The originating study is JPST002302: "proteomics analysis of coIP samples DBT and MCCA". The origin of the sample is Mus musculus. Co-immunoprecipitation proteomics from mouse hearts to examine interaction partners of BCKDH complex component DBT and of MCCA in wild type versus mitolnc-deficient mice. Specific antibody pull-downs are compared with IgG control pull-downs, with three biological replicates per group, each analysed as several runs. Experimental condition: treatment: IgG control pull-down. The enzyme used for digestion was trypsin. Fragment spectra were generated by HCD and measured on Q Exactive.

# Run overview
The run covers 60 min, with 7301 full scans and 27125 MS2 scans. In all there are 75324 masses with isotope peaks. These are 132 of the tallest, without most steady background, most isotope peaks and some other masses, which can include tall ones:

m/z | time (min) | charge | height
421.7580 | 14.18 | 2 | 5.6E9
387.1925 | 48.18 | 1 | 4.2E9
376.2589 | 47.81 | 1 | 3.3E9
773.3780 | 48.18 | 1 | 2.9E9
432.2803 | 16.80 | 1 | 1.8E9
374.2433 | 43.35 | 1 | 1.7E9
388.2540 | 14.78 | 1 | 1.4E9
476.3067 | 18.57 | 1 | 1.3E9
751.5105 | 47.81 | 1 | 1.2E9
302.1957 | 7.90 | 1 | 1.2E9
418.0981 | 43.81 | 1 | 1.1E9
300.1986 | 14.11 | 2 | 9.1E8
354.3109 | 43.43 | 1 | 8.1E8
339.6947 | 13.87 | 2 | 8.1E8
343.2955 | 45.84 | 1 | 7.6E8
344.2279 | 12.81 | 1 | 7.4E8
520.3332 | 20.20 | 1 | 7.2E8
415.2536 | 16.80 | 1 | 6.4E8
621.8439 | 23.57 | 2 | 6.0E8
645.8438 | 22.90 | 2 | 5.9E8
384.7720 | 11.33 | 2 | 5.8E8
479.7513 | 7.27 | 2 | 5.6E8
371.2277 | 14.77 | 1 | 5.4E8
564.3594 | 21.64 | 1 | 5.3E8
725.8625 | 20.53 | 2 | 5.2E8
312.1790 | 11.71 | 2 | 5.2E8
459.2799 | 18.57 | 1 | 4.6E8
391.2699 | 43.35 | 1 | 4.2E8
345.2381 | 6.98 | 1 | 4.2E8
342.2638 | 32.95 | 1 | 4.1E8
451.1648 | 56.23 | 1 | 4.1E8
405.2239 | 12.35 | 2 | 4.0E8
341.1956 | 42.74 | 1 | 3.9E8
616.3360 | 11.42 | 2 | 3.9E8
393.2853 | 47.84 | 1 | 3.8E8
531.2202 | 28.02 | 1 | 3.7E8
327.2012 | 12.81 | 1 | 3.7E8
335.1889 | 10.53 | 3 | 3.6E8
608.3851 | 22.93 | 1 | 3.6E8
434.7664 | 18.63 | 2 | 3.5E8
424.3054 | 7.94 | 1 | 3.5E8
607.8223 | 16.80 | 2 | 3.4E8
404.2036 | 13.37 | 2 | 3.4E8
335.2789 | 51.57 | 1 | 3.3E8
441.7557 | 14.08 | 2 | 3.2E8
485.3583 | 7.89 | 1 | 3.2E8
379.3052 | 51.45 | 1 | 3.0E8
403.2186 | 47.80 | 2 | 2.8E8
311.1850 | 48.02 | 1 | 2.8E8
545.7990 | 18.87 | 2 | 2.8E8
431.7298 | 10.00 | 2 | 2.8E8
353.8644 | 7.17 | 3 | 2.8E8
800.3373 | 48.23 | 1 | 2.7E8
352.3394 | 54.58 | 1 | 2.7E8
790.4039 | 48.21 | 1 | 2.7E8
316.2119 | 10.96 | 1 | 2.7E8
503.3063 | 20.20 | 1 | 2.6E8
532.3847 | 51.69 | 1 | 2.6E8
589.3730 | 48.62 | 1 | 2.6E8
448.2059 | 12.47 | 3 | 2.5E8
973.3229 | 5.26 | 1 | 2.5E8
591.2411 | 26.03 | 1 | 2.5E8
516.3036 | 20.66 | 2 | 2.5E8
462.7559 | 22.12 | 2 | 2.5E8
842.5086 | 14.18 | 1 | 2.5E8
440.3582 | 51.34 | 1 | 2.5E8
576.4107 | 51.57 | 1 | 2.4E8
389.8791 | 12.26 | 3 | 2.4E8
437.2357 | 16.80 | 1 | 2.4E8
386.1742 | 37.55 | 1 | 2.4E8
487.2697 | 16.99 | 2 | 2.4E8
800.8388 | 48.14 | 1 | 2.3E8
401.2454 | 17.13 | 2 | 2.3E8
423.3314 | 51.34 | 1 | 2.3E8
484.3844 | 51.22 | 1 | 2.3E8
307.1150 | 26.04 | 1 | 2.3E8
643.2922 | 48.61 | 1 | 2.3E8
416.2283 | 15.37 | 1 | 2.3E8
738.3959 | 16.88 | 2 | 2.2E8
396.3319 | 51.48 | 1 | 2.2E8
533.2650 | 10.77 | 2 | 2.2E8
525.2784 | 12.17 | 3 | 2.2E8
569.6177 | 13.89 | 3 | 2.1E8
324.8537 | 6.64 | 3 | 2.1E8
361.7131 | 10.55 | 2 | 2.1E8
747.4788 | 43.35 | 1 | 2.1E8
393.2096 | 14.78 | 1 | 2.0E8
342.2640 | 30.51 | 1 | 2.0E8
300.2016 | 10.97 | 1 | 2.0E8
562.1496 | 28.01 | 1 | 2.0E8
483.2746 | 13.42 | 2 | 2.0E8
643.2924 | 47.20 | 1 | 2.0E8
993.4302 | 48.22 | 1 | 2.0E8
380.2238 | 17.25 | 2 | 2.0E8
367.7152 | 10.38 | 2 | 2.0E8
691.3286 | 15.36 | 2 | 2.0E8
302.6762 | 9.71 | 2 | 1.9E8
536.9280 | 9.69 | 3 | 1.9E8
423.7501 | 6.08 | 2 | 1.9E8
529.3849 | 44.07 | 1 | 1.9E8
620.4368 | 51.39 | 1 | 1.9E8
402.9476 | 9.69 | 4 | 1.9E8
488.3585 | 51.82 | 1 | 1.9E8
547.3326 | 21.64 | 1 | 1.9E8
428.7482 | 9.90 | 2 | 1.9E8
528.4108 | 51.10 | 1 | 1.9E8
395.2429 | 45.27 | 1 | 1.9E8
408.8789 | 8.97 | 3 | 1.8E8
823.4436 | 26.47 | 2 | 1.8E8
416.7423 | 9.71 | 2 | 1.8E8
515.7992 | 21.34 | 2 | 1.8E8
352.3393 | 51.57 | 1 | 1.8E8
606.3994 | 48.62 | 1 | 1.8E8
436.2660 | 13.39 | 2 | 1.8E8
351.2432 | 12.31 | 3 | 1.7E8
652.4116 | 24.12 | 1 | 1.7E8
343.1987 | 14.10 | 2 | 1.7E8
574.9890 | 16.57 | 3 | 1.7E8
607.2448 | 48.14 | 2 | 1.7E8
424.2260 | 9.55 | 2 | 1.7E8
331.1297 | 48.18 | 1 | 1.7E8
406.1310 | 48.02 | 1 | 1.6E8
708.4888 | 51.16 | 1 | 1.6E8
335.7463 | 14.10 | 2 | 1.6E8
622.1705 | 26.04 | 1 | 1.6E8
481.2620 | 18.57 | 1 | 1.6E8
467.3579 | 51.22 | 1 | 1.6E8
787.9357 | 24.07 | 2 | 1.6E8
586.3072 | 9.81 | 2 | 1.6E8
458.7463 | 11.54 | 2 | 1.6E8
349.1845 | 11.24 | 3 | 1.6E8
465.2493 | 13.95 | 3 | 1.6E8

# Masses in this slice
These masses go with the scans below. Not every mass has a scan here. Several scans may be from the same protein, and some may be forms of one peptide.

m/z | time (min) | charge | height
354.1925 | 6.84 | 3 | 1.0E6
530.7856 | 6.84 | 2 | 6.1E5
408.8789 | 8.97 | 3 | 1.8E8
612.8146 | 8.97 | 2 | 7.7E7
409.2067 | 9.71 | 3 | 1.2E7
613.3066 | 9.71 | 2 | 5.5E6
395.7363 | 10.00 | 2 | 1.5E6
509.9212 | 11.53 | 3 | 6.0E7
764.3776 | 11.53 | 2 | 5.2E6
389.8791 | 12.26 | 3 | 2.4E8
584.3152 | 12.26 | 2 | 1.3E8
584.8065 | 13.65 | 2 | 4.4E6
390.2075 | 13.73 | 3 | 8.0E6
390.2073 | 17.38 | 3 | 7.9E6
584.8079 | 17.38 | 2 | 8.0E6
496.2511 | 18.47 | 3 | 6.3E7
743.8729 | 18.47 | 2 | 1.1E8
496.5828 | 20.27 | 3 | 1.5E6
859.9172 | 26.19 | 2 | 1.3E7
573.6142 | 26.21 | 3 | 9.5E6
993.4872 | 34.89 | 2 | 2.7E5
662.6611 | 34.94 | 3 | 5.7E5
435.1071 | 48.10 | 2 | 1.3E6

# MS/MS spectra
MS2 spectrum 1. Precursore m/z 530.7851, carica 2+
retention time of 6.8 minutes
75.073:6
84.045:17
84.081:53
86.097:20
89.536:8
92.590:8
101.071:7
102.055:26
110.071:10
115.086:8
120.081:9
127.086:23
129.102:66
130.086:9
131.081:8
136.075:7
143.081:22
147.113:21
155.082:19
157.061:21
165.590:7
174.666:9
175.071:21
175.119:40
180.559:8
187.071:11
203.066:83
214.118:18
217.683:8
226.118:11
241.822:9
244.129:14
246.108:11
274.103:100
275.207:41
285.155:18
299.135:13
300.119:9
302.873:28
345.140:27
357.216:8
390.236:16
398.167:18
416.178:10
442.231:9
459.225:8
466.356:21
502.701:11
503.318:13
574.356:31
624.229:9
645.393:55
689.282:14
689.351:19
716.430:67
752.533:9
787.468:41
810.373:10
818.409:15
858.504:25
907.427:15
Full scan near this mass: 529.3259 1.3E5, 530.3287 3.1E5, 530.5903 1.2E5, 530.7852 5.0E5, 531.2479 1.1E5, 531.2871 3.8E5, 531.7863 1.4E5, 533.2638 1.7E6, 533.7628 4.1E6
Peak identities: y1 (147.113); y2 (275.207); y3 (390.236); y4 (503.318); y5 (574.356); y6 (645.393); y7 (716.430); y8 (787.468); y9 (858.504); b2 (203.066); b3 (274.103); b4 (345.140); b5 (416.178); y1-H2O (129.102); y1-NH3 (130.086); b5-H2O (398.167); a2 (175.071); a3 (246.108); AA-CO internal (115.086); AA internal (143.081); N[Deamidated]A internal (187.071); AAA internal (214.118); DK internal (244.129); AAAA internal (285.155); imm(K-NH3) (84.081); imm(L/I) (86.097)
Proposed peptides: {"SN[Deamidated]AAAAALDKK": "secure, 98%"}
Protein: Myosin-6 (Myh6, Q02566) (or a close relative)

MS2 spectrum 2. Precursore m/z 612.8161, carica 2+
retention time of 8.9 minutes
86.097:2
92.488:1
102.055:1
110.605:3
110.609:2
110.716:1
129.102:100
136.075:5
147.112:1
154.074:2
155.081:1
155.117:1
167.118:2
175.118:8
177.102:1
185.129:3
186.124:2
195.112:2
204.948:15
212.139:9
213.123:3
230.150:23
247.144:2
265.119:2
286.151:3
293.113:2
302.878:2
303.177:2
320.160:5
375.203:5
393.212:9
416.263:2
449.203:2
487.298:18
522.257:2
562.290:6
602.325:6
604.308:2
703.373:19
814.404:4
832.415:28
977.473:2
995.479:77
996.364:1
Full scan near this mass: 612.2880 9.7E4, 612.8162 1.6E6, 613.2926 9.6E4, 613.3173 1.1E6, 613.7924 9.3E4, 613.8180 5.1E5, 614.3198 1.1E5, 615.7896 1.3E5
Peak identities: y1 (175.118); y2 (303.177); y3 (416.263); y4 (487.298); y5 (602.325); y6 (703.373); y7 (832.415); y8 (995.479); y9++ (562.290); b2 (230.150); b3 (393.212); b4 (522.257); y2-NH3 (286.151); y7-H2O (814.404); y8-H2O (977.473); b2-H2O (212.139); b2-NH3 (213.123); b3-H2O (375.203); AI internal (185.129); YE-CO internal (265.119); YE internal (293.113); imm(L/I) (86.097); imm(E) (102.055); imm(Y) (136.075)
Proposed peptides: {"TKYETDAIQR": "secure, 99%"}
Protein: Myosin-6 (Myh6, Q02566) (or a close relative)

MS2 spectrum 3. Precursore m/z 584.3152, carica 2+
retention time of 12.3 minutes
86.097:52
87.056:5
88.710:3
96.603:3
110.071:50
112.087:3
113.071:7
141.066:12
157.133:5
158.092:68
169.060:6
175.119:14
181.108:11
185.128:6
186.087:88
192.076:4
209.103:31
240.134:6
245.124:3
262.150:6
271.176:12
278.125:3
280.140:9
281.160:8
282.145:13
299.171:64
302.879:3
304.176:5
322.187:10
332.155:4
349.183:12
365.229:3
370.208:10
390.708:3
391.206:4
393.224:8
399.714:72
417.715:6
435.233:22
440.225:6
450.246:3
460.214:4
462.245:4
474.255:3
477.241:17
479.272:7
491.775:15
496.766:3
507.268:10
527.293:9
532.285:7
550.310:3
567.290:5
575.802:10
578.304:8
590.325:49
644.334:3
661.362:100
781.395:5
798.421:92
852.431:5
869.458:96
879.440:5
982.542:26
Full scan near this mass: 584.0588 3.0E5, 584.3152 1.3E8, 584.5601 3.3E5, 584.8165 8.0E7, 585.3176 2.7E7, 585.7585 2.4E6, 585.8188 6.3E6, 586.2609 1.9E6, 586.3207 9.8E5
Peak identities: y1 (175.119); y2 (262.150); y3 (349.183); y4 (477.241); y5 (590.325); y6 (661.362); y7 (798.421); y7++ (399.714); y8 (869.458); y8++ (435.233); y9 (982.542); y9++ (491.775); y10++ (527.293); b2 (186.087); b3 (299.171); b4 (370.208); b5 (507.268); b6 (578.304); y2-NH3 (245.124); y3-NH3 (332.155); y4-NH3 (460.214); y6-NH3 (644.334); y7-NH3 (781.395); y7-H2O++ (390.708); y8-NH3 (852.431); b2-NH3 (169.060); b3-H2O (281.160); b3-NH3 (282.145); a1 (87.056); a2 (158.092); a3 (271.176); a5 (479.272); a6 (550.310); prec-NH3++ (575.802); AL-CO internal (157.133); AH-CO internal (181.108); AL internal (185.128); AH internal (209.103); AHA internal (280.140); LAH internal (322.187); ALAH internal (393.224); HALQ internal (450.246); imm(L/I) (86.097); imm(H) (110.071); imm(R-NH3) (112.087)
Proposed peptides: {"NALAHALQSSR": "secure, 99%"}
Protein: Myosin-6 (Myh6, Q02566) (or a close relative)

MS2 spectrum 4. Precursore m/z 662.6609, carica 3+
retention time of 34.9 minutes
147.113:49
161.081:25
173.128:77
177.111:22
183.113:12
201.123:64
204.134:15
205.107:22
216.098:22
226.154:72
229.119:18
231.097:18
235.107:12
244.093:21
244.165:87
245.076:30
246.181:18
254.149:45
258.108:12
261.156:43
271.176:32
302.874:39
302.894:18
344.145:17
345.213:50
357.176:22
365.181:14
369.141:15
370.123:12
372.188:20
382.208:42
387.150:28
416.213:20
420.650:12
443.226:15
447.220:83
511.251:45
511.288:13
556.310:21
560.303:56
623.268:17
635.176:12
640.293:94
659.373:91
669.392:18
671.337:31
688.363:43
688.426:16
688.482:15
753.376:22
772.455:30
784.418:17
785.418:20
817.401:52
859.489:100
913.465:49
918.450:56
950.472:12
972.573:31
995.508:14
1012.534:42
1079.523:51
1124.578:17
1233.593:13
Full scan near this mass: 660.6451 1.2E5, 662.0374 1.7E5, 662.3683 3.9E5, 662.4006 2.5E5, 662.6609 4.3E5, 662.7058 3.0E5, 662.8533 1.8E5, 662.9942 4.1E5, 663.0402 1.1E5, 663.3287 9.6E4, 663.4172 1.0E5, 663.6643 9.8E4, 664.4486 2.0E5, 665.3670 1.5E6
Peak identities: y1 (147.113); y2 (204.134); y3 (261.156); y5 (447.220); y6 (560.303); y7 (688.363); y8 (817.401); y9 (918.450); y12 (1233.593); b2 (254.149); b3 (382.208); b4 (511.251); b5 (640.293); b6 (753.376); y4-H2O (372.188); y7-NH3 (671.337); b3-NH3 (365.181); b5-NH3 (623.268); a2 (226.154); GEG internal (244.093); LGEG internal (357.176); QEE-H2O internal (369.141); QEE internal (387.150)
Proposed peptides: {"[Delta:H(2)C(2)]-NLQEEISDLTEQLGEGGK": "probable, 85%"}
Protein: Myosin-6 (Myh6, Q02566)

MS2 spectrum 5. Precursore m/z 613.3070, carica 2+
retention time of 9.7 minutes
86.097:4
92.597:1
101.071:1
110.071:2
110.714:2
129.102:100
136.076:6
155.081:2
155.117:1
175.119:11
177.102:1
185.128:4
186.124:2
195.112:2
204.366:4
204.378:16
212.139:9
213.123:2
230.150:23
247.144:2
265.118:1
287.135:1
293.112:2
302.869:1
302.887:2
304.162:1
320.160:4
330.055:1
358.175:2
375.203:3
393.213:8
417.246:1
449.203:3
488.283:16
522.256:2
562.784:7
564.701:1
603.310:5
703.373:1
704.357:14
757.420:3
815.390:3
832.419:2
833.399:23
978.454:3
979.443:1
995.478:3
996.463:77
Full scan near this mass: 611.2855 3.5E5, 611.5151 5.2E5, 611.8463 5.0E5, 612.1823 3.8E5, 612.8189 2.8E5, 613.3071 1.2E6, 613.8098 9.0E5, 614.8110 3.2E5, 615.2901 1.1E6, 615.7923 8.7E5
Relative to scan 2, the neutral mass is about 0.98 Da heavier. The peaks in common include scan 2's b2, b3, b4 and y1. Moved by the same mass: that scan's y2 to 304.162, y3 to 417.246, y4 to 488.283, y5 to 603.310, y6 to 704.357.
Peak identities: y1 (175.119); y2 (304.162); y3 (417.246); y4 (488.283); y5 (603.310); y6 (704.357); y7 (833.399); y8 (996.463); y9++ (562.784); b2 (230.150); b3 (393.213); b4 (522.256); y2-NH3 (287.135); y7-H2O (815.390); y8-H2O (978.454); y8-NH3 (979.443); b2-H2O (212.139); b2-NH3 (213.123); b3-H2O (375.203); AI internal (185.128); YE-CO internal (265.118); YE internal (293.112); imm(L/I) (86.097); imm(Y) (136.076)
Proposed peptides: {"TKYETDAIQ[Deamidated]R": "secure, 99%"}
Protein: Myosin-6 (Myh6, Q02566) (or a close relative)

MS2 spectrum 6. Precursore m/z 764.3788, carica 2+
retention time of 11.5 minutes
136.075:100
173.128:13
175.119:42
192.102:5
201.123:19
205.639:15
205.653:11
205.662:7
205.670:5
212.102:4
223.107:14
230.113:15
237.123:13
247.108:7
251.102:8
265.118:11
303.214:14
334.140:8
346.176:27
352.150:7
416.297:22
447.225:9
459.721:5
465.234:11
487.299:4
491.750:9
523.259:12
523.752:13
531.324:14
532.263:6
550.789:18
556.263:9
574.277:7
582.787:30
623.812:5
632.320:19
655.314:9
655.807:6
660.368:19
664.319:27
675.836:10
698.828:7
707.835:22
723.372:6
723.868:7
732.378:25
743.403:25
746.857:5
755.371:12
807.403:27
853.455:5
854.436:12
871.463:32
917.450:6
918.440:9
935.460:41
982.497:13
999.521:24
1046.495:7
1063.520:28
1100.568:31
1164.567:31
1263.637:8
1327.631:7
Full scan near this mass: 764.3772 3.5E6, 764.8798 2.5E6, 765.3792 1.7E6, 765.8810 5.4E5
Peak identities: y1 (175.119); y2 (303.214); y3 (416.297); y4 (531.324); y5 (660.368); y6 (807.403); y7 (935.460); y8 (1063.520); y8++ (532.263); y9 (1164.567); y9++ (582.787); y10 (1327.631); y10++ (664.319); y11++ (707.835); b2 (201.123); b4 (465.234); y6-CH4SO (743.403); y7-CH4SO (871.463); y7-H2O (917.450); y7-NH3 (918.440); y7-NH3++ (459.721); y8-CH4SO (999.521); y8-NH3 (1046.495); y8-H2O++ (523.259); y8-NH3++ (523.752); y9-CH4SO (1100.568); y9-CH4SO++ (550.789); y9-NH3++ (574.277); y10-CH4SO (1263.637); y10-CH4SO++ (632.320); y10-H2O++ (655.314); y10-NH3++ (655.807); y11-CH4SO++ (675.836); y11-H2O++ (698.828); b3-H2O (346.176); b4-H2O (447.225); a2 (173.128); prec-CH4SO++ (732.378); prec-H2O++ (755.371); TQ-H2O internal (212.102); SY-CO internal (223.107); TQ internal (230.113); YT-CO internal (237.123); YT-H2O internal (247.108); SY internal (251.102); YT internal (265.118); SYT-H2O internal (334.140); SYT internal (352.150); imm(Y) (136.075)
Proposed peptides: {"LSYTQQM[Oxidation]EDLKR": "secure, 99%"}
Protein: Myosin-6 (Myh6, Q02566)

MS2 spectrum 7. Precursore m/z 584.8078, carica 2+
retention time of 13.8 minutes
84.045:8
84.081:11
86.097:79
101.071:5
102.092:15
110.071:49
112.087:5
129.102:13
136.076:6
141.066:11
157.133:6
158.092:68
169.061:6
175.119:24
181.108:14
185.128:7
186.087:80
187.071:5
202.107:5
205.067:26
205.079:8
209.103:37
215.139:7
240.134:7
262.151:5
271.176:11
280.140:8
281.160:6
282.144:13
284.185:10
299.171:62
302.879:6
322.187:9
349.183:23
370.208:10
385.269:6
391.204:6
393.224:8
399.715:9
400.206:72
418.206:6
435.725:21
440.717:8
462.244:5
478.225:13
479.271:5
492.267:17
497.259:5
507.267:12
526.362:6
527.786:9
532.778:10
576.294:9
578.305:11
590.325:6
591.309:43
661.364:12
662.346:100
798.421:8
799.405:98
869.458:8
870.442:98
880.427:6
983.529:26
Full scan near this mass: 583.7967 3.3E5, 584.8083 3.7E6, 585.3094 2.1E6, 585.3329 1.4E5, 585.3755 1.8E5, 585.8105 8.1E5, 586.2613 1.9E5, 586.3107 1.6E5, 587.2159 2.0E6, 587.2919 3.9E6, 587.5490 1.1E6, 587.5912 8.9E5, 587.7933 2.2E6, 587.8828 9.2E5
Against scan 3, this peptide measures about 0.99 Da heavier. Shared peaks include that scan's b2, b3, b4, b5, b6, y1, y2 and y3. Moved by the same mass, divided by the ion's charge: scan 3's y4 to 478.225, y5 to 591.309, y6 to 662.346, y7 to 799.405, y7++ to 400.206.
Peak identities: y1 (175.119); y2 (262.151); y3 (349.183); y4 (478.225); y5 (591.309); y6 (662.346); y7 (799.405); y7++ (400.206); y8 (870.442); y8++ (435.725); y9 (983.529); y9++ (492.267); y10++ (527.786); b2 (186.087); b3 (299.171); b4 (370.208); b5 (507.267); b6 (578.305); y7-H2O++ (391.204); b2-NH3 (169.061); b3-H2O (281.160); b3-NH3 (282.144); a2 (158.092); a3 (271.176); a5 (479.271); prec-NH3++ (576.294); AL-CO internal (157.133); AH-CO internal (181.108); AL internal (185.128); AH internal (209.103); AHA internal (280.140); LAH internal (322.187); ALAH internal (393.224); imm(L/I) (86.097); imm(H) (110.071); imm(R-NH3) (112.087)
Proposed peptides: {"NALAHALQ[Deamidated]SSR": "secure, 99%"}
Protein: Myosin-6 (Myh6, Q02566) (or a close relative)

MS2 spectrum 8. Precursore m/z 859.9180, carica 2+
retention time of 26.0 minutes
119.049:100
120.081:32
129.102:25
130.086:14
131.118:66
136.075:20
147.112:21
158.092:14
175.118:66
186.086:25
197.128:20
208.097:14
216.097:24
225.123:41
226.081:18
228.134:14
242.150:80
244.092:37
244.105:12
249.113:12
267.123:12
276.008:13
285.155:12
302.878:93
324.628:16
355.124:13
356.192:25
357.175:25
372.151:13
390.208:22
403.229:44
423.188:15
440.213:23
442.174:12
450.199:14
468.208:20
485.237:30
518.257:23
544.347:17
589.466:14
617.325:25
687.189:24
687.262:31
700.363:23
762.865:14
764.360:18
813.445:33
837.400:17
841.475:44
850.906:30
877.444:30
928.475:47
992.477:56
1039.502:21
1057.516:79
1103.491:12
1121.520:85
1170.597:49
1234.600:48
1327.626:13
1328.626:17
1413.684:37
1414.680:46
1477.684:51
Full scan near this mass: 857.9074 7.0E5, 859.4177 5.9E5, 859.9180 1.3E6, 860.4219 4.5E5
Peak identities: y1 (175.118); y3 (403.229); y4 (518.257); y5 (617.325); y6 (764.360); y7 (877.444); y8 (992.477); y9 (1121.520); y10 (1234.600); y12 (1477.684); b2 (242.150); b3 (356.192); b4 (485.237); y1-NH3 (158.092); y6-CH4SO (700.363); y7-CH4SO (813.445); y8-CH4SO (928.475); y9-CH4SO (1057.516); y10-CH4SO (1170.597); y12-CH4SO (1413.684); b2-NH3 (225.123); b4-NH3 (468.208); prec-H2O++ (850.906); NEI internal (357.175); QNE internal (372.151); y12-CH4SO isotope (1414.680)
Proposed peptides: {"LQNEIEDLM[Oxidation]VDVER": "secure, 99%"}
Protein: Myosin-6 (Myh6, Q02566) (or a close relative)

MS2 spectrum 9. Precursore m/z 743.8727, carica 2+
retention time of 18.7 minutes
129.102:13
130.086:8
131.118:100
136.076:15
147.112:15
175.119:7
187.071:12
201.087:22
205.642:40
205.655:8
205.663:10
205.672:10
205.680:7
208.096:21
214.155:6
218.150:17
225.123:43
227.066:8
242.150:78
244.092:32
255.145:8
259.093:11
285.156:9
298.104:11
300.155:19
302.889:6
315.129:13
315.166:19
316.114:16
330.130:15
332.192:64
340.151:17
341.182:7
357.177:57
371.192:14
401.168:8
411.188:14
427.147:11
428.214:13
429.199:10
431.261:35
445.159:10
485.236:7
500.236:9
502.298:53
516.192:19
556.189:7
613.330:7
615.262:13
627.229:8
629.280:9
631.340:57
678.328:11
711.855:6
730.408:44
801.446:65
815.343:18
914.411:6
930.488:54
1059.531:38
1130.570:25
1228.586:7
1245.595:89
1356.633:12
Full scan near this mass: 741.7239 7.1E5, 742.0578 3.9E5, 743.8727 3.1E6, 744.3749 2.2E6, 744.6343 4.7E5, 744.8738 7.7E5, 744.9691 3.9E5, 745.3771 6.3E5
Peak identities: y1 (147.112); y2 (218.150); y3 (332.192); y4 (431.261); y5 (502.298); y6 (631.340); y7 (730.408); y8 (801.446); y9 (930.488); y10 (1059.531); y11 (1130.570); y12 (1245.595); b2 (242.150); b3 (357.177); b4 (428.214); y1-H2O (129.102); y1-NH3 (130.086); y3-NH3 (315.166); y6-H2O (613.330); y13-NH3 (1356.633); y13-H2O++ (678.328); b2-NH3 (225.123); b3-NH3 (340.151); b4-NH3 (411.188); a2 (214.155); DA internal (187.071); AE internal (201.087); QD internal (244.092); EE internal (259.093); AVN internal (285.156); DAE-H2O internal (298.104); EAV internal (300.155); QDA internal (315.129); DAE internal (316.114); AEE internal (330.130); AVEA internal (371.192); AEEA internal (401.168); EEAV internal (429.199); DAEE internal (445.159)
Proposed peptides: {"LQDAEEAVEAVNAK": "secure, 99%"}
Protein: Myosin-6 (Myh6, Q02566) (or a close relative)

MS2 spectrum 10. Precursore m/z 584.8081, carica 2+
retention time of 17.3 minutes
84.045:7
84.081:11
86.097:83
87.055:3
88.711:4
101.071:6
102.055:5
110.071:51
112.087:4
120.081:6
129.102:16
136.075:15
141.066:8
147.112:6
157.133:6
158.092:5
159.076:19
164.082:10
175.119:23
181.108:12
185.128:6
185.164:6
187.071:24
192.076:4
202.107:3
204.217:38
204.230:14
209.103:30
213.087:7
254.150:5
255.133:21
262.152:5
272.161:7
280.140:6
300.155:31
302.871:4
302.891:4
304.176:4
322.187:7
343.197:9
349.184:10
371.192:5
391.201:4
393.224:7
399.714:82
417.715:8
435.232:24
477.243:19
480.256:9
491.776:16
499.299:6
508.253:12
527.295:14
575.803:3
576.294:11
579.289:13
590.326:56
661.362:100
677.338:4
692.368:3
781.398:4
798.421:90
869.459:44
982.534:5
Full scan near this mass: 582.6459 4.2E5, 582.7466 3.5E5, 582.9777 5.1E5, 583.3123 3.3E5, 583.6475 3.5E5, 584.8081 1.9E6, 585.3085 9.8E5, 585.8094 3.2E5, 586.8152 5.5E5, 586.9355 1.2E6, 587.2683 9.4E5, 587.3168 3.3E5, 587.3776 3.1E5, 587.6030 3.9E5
Same precursor as scan 7, but 4 min later. A modification may sit on another residue here, which would move the fragments between the two sites. Shared peaks include scan 7's y1, y2 and y3.
Peak identities: y1 (175.119); y2 (262.152); y3 (349.184); y4 (477.243); y5 (590.326); y6 (661.362); y7 (798.421); y7++ (399.714); y8 (869.459); y8++ (435.232); y9 (982.534); y9++ (491.776); y10++ (527.295); b2 (187.071); b3 (300.155); b4 (371.192); b5 (508.253); b6 (579.289); b7 (692.368); y1-NH3 (158.092); y7-NH3 (781.398); y7-NH3++ (391.201); a2 (159.076); a3 (272.161); a4 (343.197); a5 (480.256); prec-H2O++ (575.803); prec-NH3++ (576.294); AL-CO internal (157.133); AH-CO internal (181.108); AL internal (185.128); AH internal (209.103); AHA internal (280.140); LAH internal (322.187); ALAH internal (393.224); imm(Q-NH3) (84.045); imm(L/I) (86.097); imm(Q) (101.071); imm(H) (110.071); imm(R-NH3) (112.087)
Proposed peptides: {"N[Deamidated]ALAHALQSSR": "secure, 99%"}
Protein: Myosin-6 (Myh6, Q02566) (or a close relative)

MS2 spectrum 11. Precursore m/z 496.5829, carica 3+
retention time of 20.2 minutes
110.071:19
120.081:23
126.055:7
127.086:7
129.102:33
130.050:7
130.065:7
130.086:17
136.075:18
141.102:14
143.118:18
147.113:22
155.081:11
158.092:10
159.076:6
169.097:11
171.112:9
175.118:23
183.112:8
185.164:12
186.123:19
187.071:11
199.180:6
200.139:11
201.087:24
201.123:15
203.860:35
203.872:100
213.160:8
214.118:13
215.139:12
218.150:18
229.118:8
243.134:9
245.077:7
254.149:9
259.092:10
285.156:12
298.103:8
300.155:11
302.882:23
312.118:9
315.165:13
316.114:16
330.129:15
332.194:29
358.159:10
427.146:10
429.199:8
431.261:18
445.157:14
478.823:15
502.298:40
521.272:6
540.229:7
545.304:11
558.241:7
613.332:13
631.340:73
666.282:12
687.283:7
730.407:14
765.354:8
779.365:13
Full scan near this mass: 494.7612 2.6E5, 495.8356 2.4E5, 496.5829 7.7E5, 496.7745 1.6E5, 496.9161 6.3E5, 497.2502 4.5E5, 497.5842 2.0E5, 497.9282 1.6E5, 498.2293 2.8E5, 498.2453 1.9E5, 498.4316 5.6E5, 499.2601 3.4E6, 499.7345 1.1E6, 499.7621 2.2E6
Relative to scan 9, the neutral mass is about 1.00 Da heavier. The peaks in common include that scan's y1, y2, y3, y4, y5, y6 and y7. Shifted by that mass: that scan's b4 to 429.199.
Peak identities: y1 (147.113); y2 (218.150); y3 (332.194); y4 (431.261); y5 (502.298); y6 (631.340); y7 (730.407); b2 (243.134); b3 (358.159); b4 (429.199); b5 (558.241); b6 (687.283); y1-H2O (129.102); y1-NH3 (130.086); y2-H2O (200.139); y2-NH3 (201.123); y3-NH3 (315.165); y6-H2O (613.332); b5-H2O (540.229); a2 (215.139); AVN internal (285.156); EAV internal (300.155); AEE-H2O internal (312.118); Q[Deamidated]DA internal (316.114); AEE internal (330.129); Q[Deamidated]DAE internal (445.157)
Proposed peptides: {"LQ[Deamidated]DAEEAVEAVNAK": "probable, 90%"}
Protein: Myosin-6 (Myh6, Q02566) (or a close relative)

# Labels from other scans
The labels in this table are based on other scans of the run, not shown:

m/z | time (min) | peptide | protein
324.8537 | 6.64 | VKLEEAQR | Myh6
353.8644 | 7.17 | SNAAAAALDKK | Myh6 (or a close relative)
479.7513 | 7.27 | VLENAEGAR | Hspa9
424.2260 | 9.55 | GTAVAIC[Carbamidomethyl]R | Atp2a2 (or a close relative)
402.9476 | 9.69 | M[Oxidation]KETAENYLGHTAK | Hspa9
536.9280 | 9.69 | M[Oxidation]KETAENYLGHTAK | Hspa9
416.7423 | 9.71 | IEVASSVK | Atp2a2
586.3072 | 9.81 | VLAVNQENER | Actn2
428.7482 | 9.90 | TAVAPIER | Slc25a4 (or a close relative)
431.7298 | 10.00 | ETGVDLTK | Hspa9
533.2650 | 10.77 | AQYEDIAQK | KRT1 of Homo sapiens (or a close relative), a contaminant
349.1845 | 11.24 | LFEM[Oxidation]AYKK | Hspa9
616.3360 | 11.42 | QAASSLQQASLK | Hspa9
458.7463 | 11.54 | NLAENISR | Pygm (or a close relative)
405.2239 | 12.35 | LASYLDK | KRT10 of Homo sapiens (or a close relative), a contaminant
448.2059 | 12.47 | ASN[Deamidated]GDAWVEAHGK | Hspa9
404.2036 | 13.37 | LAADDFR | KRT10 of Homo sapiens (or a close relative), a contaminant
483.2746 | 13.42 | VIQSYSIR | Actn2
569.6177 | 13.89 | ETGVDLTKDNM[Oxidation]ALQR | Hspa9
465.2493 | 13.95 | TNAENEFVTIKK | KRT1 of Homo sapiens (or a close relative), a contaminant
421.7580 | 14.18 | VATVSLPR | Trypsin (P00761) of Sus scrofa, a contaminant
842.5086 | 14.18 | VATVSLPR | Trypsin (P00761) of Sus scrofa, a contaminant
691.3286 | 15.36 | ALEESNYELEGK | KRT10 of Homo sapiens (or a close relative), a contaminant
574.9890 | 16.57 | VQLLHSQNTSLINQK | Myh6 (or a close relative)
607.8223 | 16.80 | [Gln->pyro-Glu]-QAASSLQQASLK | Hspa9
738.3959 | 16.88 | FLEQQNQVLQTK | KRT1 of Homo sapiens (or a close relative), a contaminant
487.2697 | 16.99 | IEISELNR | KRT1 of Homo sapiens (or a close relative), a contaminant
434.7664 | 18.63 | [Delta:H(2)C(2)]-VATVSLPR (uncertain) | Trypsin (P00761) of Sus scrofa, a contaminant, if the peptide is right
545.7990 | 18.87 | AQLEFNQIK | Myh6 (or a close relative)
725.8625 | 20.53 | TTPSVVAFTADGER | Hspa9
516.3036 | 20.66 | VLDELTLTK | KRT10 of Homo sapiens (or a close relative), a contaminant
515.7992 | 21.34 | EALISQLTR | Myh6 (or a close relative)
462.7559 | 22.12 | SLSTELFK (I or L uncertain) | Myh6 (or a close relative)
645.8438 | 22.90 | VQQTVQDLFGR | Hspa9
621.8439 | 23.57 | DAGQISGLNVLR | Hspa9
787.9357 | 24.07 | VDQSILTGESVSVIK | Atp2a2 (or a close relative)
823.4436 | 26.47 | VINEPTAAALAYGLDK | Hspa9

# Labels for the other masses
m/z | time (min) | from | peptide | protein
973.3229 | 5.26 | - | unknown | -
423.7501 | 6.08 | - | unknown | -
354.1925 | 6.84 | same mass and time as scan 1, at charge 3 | SN[Deamidated]AAAAALDKK | Myh6 (or a close relative)
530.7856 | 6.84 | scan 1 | SN[Deamidated]AAAAALDKK | Myh6 (or a close relative)
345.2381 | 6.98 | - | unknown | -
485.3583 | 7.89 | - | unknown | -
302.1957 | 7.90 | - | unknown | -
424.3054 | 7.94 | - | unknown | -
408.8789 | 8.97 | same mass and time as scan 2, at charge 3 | TKYETDAIQR | Myh6 (or a close relative)
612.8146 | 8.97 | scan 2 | TKYETDAIQR | Myh6 (or a close relative)
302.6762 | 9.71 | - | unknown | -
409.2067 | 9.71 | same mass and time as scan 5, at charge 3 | TKYETDAIQ[Deamidated]R | Myh6 (or a close relative)
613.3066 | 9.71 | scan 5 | TKYETDAIQ[Deamidated]R | Myh6 (or a close relative)
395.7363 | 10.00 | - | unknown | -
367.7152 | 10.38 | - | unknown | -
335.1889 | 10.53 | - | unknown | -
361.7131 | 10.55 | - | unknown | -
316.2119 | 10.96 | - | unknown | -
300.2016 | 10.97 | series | probably a PEG-type polymer or detergent, one of a series with steps of C2H4O | -
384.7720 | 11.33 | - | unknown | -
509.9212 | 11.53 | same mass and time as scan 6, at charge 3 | LSYTQQM[Oxidation]EDLKR | Myh6
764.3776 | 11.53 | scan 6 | LSYTQQM[Oxidation]EDLKR | Myh6
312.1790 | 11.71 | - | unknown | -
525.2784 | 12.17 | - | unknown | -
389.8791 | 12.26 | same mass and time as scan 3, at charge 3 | NALAHALQSSR | Myh6 (or a close relative)
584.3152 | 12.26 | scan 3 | NALAHALQSSR | Myh6 (or a close relative)
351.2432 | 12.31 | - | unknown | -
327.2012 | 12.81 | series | probably a PEG-type polymer or detergent, one of a series with steps of C2H4O | -
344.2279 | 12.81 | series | probably a PEG-type polymer or detergent, one of a series with steps of C2H4O | -
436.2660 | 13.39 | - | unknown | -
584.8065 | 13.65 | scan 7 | NALAHALQ[Deamidated]SSR | Myh6 (or a close relative)
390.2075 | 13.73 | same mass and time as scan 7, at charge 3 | NALAHALQ[Deamidated]SSR | Myh6 (or a close relative)
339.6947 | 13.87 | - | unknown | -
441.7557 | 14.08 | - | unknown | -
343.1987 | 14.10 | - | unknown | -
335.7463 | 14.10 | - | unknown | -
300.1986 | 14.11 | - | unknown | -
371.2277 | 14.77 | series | probably a PEG-type polymer or detergent, one of a series with steps of C2H4O | -
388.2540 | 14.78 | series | probably a PEG-type polymer or detergent, one of a series with steps of C2H4O | -
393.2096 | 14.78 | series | probably a PEG-type polymer or detergent, one of a series with steps of C2H4O | -
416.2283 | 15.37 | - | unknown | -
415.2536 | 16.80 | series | probably a PEG-type polymer or detergent, one of a series with steps of C2H4O | -
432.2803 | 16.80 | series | probably a PEG-type polymer or detergent, one of a series with steps of C2H4O | -
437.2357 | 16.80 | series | probably a PEG-type polymer or detergent, one of a series with steps of C2H4O | -
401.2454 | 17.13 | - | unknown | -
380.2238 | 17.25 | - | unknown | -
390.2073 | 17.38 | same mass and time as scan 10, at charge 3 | N[Deamidated]ALAHALQSSR | Myh6 (or a close relative)
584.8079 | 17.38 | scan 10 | N[Deamidated]ALAHALQSSR | Myh6 (or a close relative)
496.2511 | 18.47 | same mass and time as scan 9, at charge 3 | LQDAEEAVEAVNAK | Myh6 (or a close relative)
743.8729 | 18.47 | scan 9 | LQDAEEAVEAVNAK | Myh6 (or a close relative)
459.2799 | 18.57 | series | probably a PEG-type polymer or detergent, one of a series with steps of C2H4O | -
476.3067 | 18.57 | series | probably a PEG-type polymer or detergent, one of a series with steps of C2H4O | -
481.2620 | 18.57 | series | probably a PEG-type polymer or detergent, one of a series with steps of C2H4O | -
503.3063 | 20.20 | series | probably a PEG-type polymer or detergent, one of a series with steps of C2H4O | -
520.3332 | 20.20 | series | probably a PEG-type polymer or detergent, one of a series with steps of C2H4O | -
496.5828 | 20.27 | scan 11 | LQ[Deamidated]DAEEAVEAVNAK | Myh6 (or a close relative)
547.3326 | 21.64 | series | probably a PEG-type polymer or detergent, one of a series with steps of C2H4O | -
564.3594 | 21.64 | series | probably a PEG-type polymer or detergent, one of a series with steps of C2H4O | -
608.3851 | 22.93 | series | probably a PEG-type polymer or detergent, one of a series with steps of C2H4O | -
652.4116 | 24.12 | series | probably a PEG-type polymer or detergent, one of a series with steps of C2H4O | -
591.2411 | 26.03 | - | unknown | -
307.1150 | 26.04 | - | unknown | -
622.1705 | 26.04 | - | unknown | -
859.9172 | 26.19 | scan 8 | LQNEIEDLM[Oxidation]VDVER | Myh6 (or a close relative)
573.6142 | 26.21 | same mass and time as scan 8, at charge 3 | LQNEIEDLM[Oxidation]VDVER | Myh6 (or a close relative)
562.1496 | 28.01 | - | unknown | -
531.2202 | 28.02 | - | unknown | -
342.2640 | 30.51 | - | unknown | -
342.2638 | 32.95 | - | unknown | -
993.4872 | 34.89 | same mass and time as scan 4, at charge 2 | [Delta:H(2)C(2)]-NLQEEISDLTEQLGEGGK | Myh6
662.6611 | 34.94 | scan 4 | [Delta:H(2)C(2)]-NLQEEISDLTEQLGEGGK | Myh6
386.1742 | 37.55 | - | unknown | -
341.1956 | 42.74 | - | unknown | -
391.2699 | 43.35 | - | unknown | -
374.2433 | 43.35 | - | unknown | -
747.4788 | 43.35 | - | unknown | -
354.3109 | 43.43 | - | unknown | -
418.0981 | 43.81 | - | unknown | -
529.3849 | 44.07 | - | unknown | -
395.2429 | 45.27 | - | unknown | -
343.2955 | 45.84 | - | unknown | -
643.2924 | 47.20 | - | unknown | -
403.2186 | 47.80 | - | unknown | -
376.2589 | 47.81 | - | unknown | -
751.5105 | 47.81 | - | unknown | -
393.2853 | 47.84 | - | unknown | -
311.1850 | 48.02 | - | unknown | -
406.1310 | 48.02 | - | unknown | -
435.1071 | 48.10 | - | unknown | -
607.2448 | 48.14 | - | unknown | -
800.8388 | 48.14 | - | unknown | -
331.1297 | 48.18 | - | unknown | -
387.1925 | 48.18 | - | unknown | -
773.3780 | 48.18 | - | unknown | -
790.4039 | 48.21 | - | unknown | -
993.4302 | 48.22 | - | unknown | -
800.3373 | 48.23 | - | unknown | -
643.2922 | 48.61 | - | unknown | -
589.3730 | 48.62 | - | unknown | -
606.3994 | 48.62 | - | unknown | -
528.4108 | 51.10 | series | probably a PEG-type polymer or detergent, one of a series with steps of C2H4O | -
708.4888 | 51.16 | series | probably a PEG-type polymer or detergent, one of a series with steps of C2H4O | -
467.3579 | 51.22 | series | probably a PEG-type polymer or detergent, one of a series with steps of C2H4O | -
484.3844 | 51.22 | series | probably a PEG-type polymer or detergent, one of a series with steps of C2H4O | -
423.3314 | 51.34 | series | probably a PEG-type polymer or detergent, one of a series with steps of C2H4O | -
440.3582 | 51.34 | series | probably a PEG-type polymer or detergent, one of a series with steps of C2H4O | -
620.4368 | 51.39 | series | probably a PEG-type polymer or detergent, one of a series with steps of C2H4O | -
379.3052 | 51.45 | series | probably a PEG-type polymer or detergent, one of a series with steps of C2H4O | -
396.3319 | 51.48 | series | probably a PEG-type polymer or detergent, one of a series with steps of C2H4O | -
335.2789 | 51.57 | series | probably a PEG-type polymer or detergent, one of a series with steps of C2H4O | -
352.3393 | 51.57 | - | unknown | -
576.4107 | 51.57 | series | probably a PEG-type polymer or detergent, one of a series with steps of C2H4O | -
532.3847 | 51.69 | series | probably a PEG-type polymer or detergent, one of a series with steps of C2H4O | -
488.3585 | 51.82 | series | probably a PEG-type polymer or detergent, one of a series with steps of C2H4O | -
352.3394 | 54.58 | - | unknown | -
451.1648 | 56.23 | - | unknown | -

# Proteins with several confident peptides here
- Scans 1, 2, 3, 4, 5, 6, 7, 8, 9, 10 and 11: 7 peptides of Myosin-6 (Myh6, Q02566). These scans cover residues 1308-1319, 1329-1339, 1375-1384, 1399-1412, 1423-1447 and 1506-1523 of its 1938 residues. 5 of the peptides could also come from a close relative.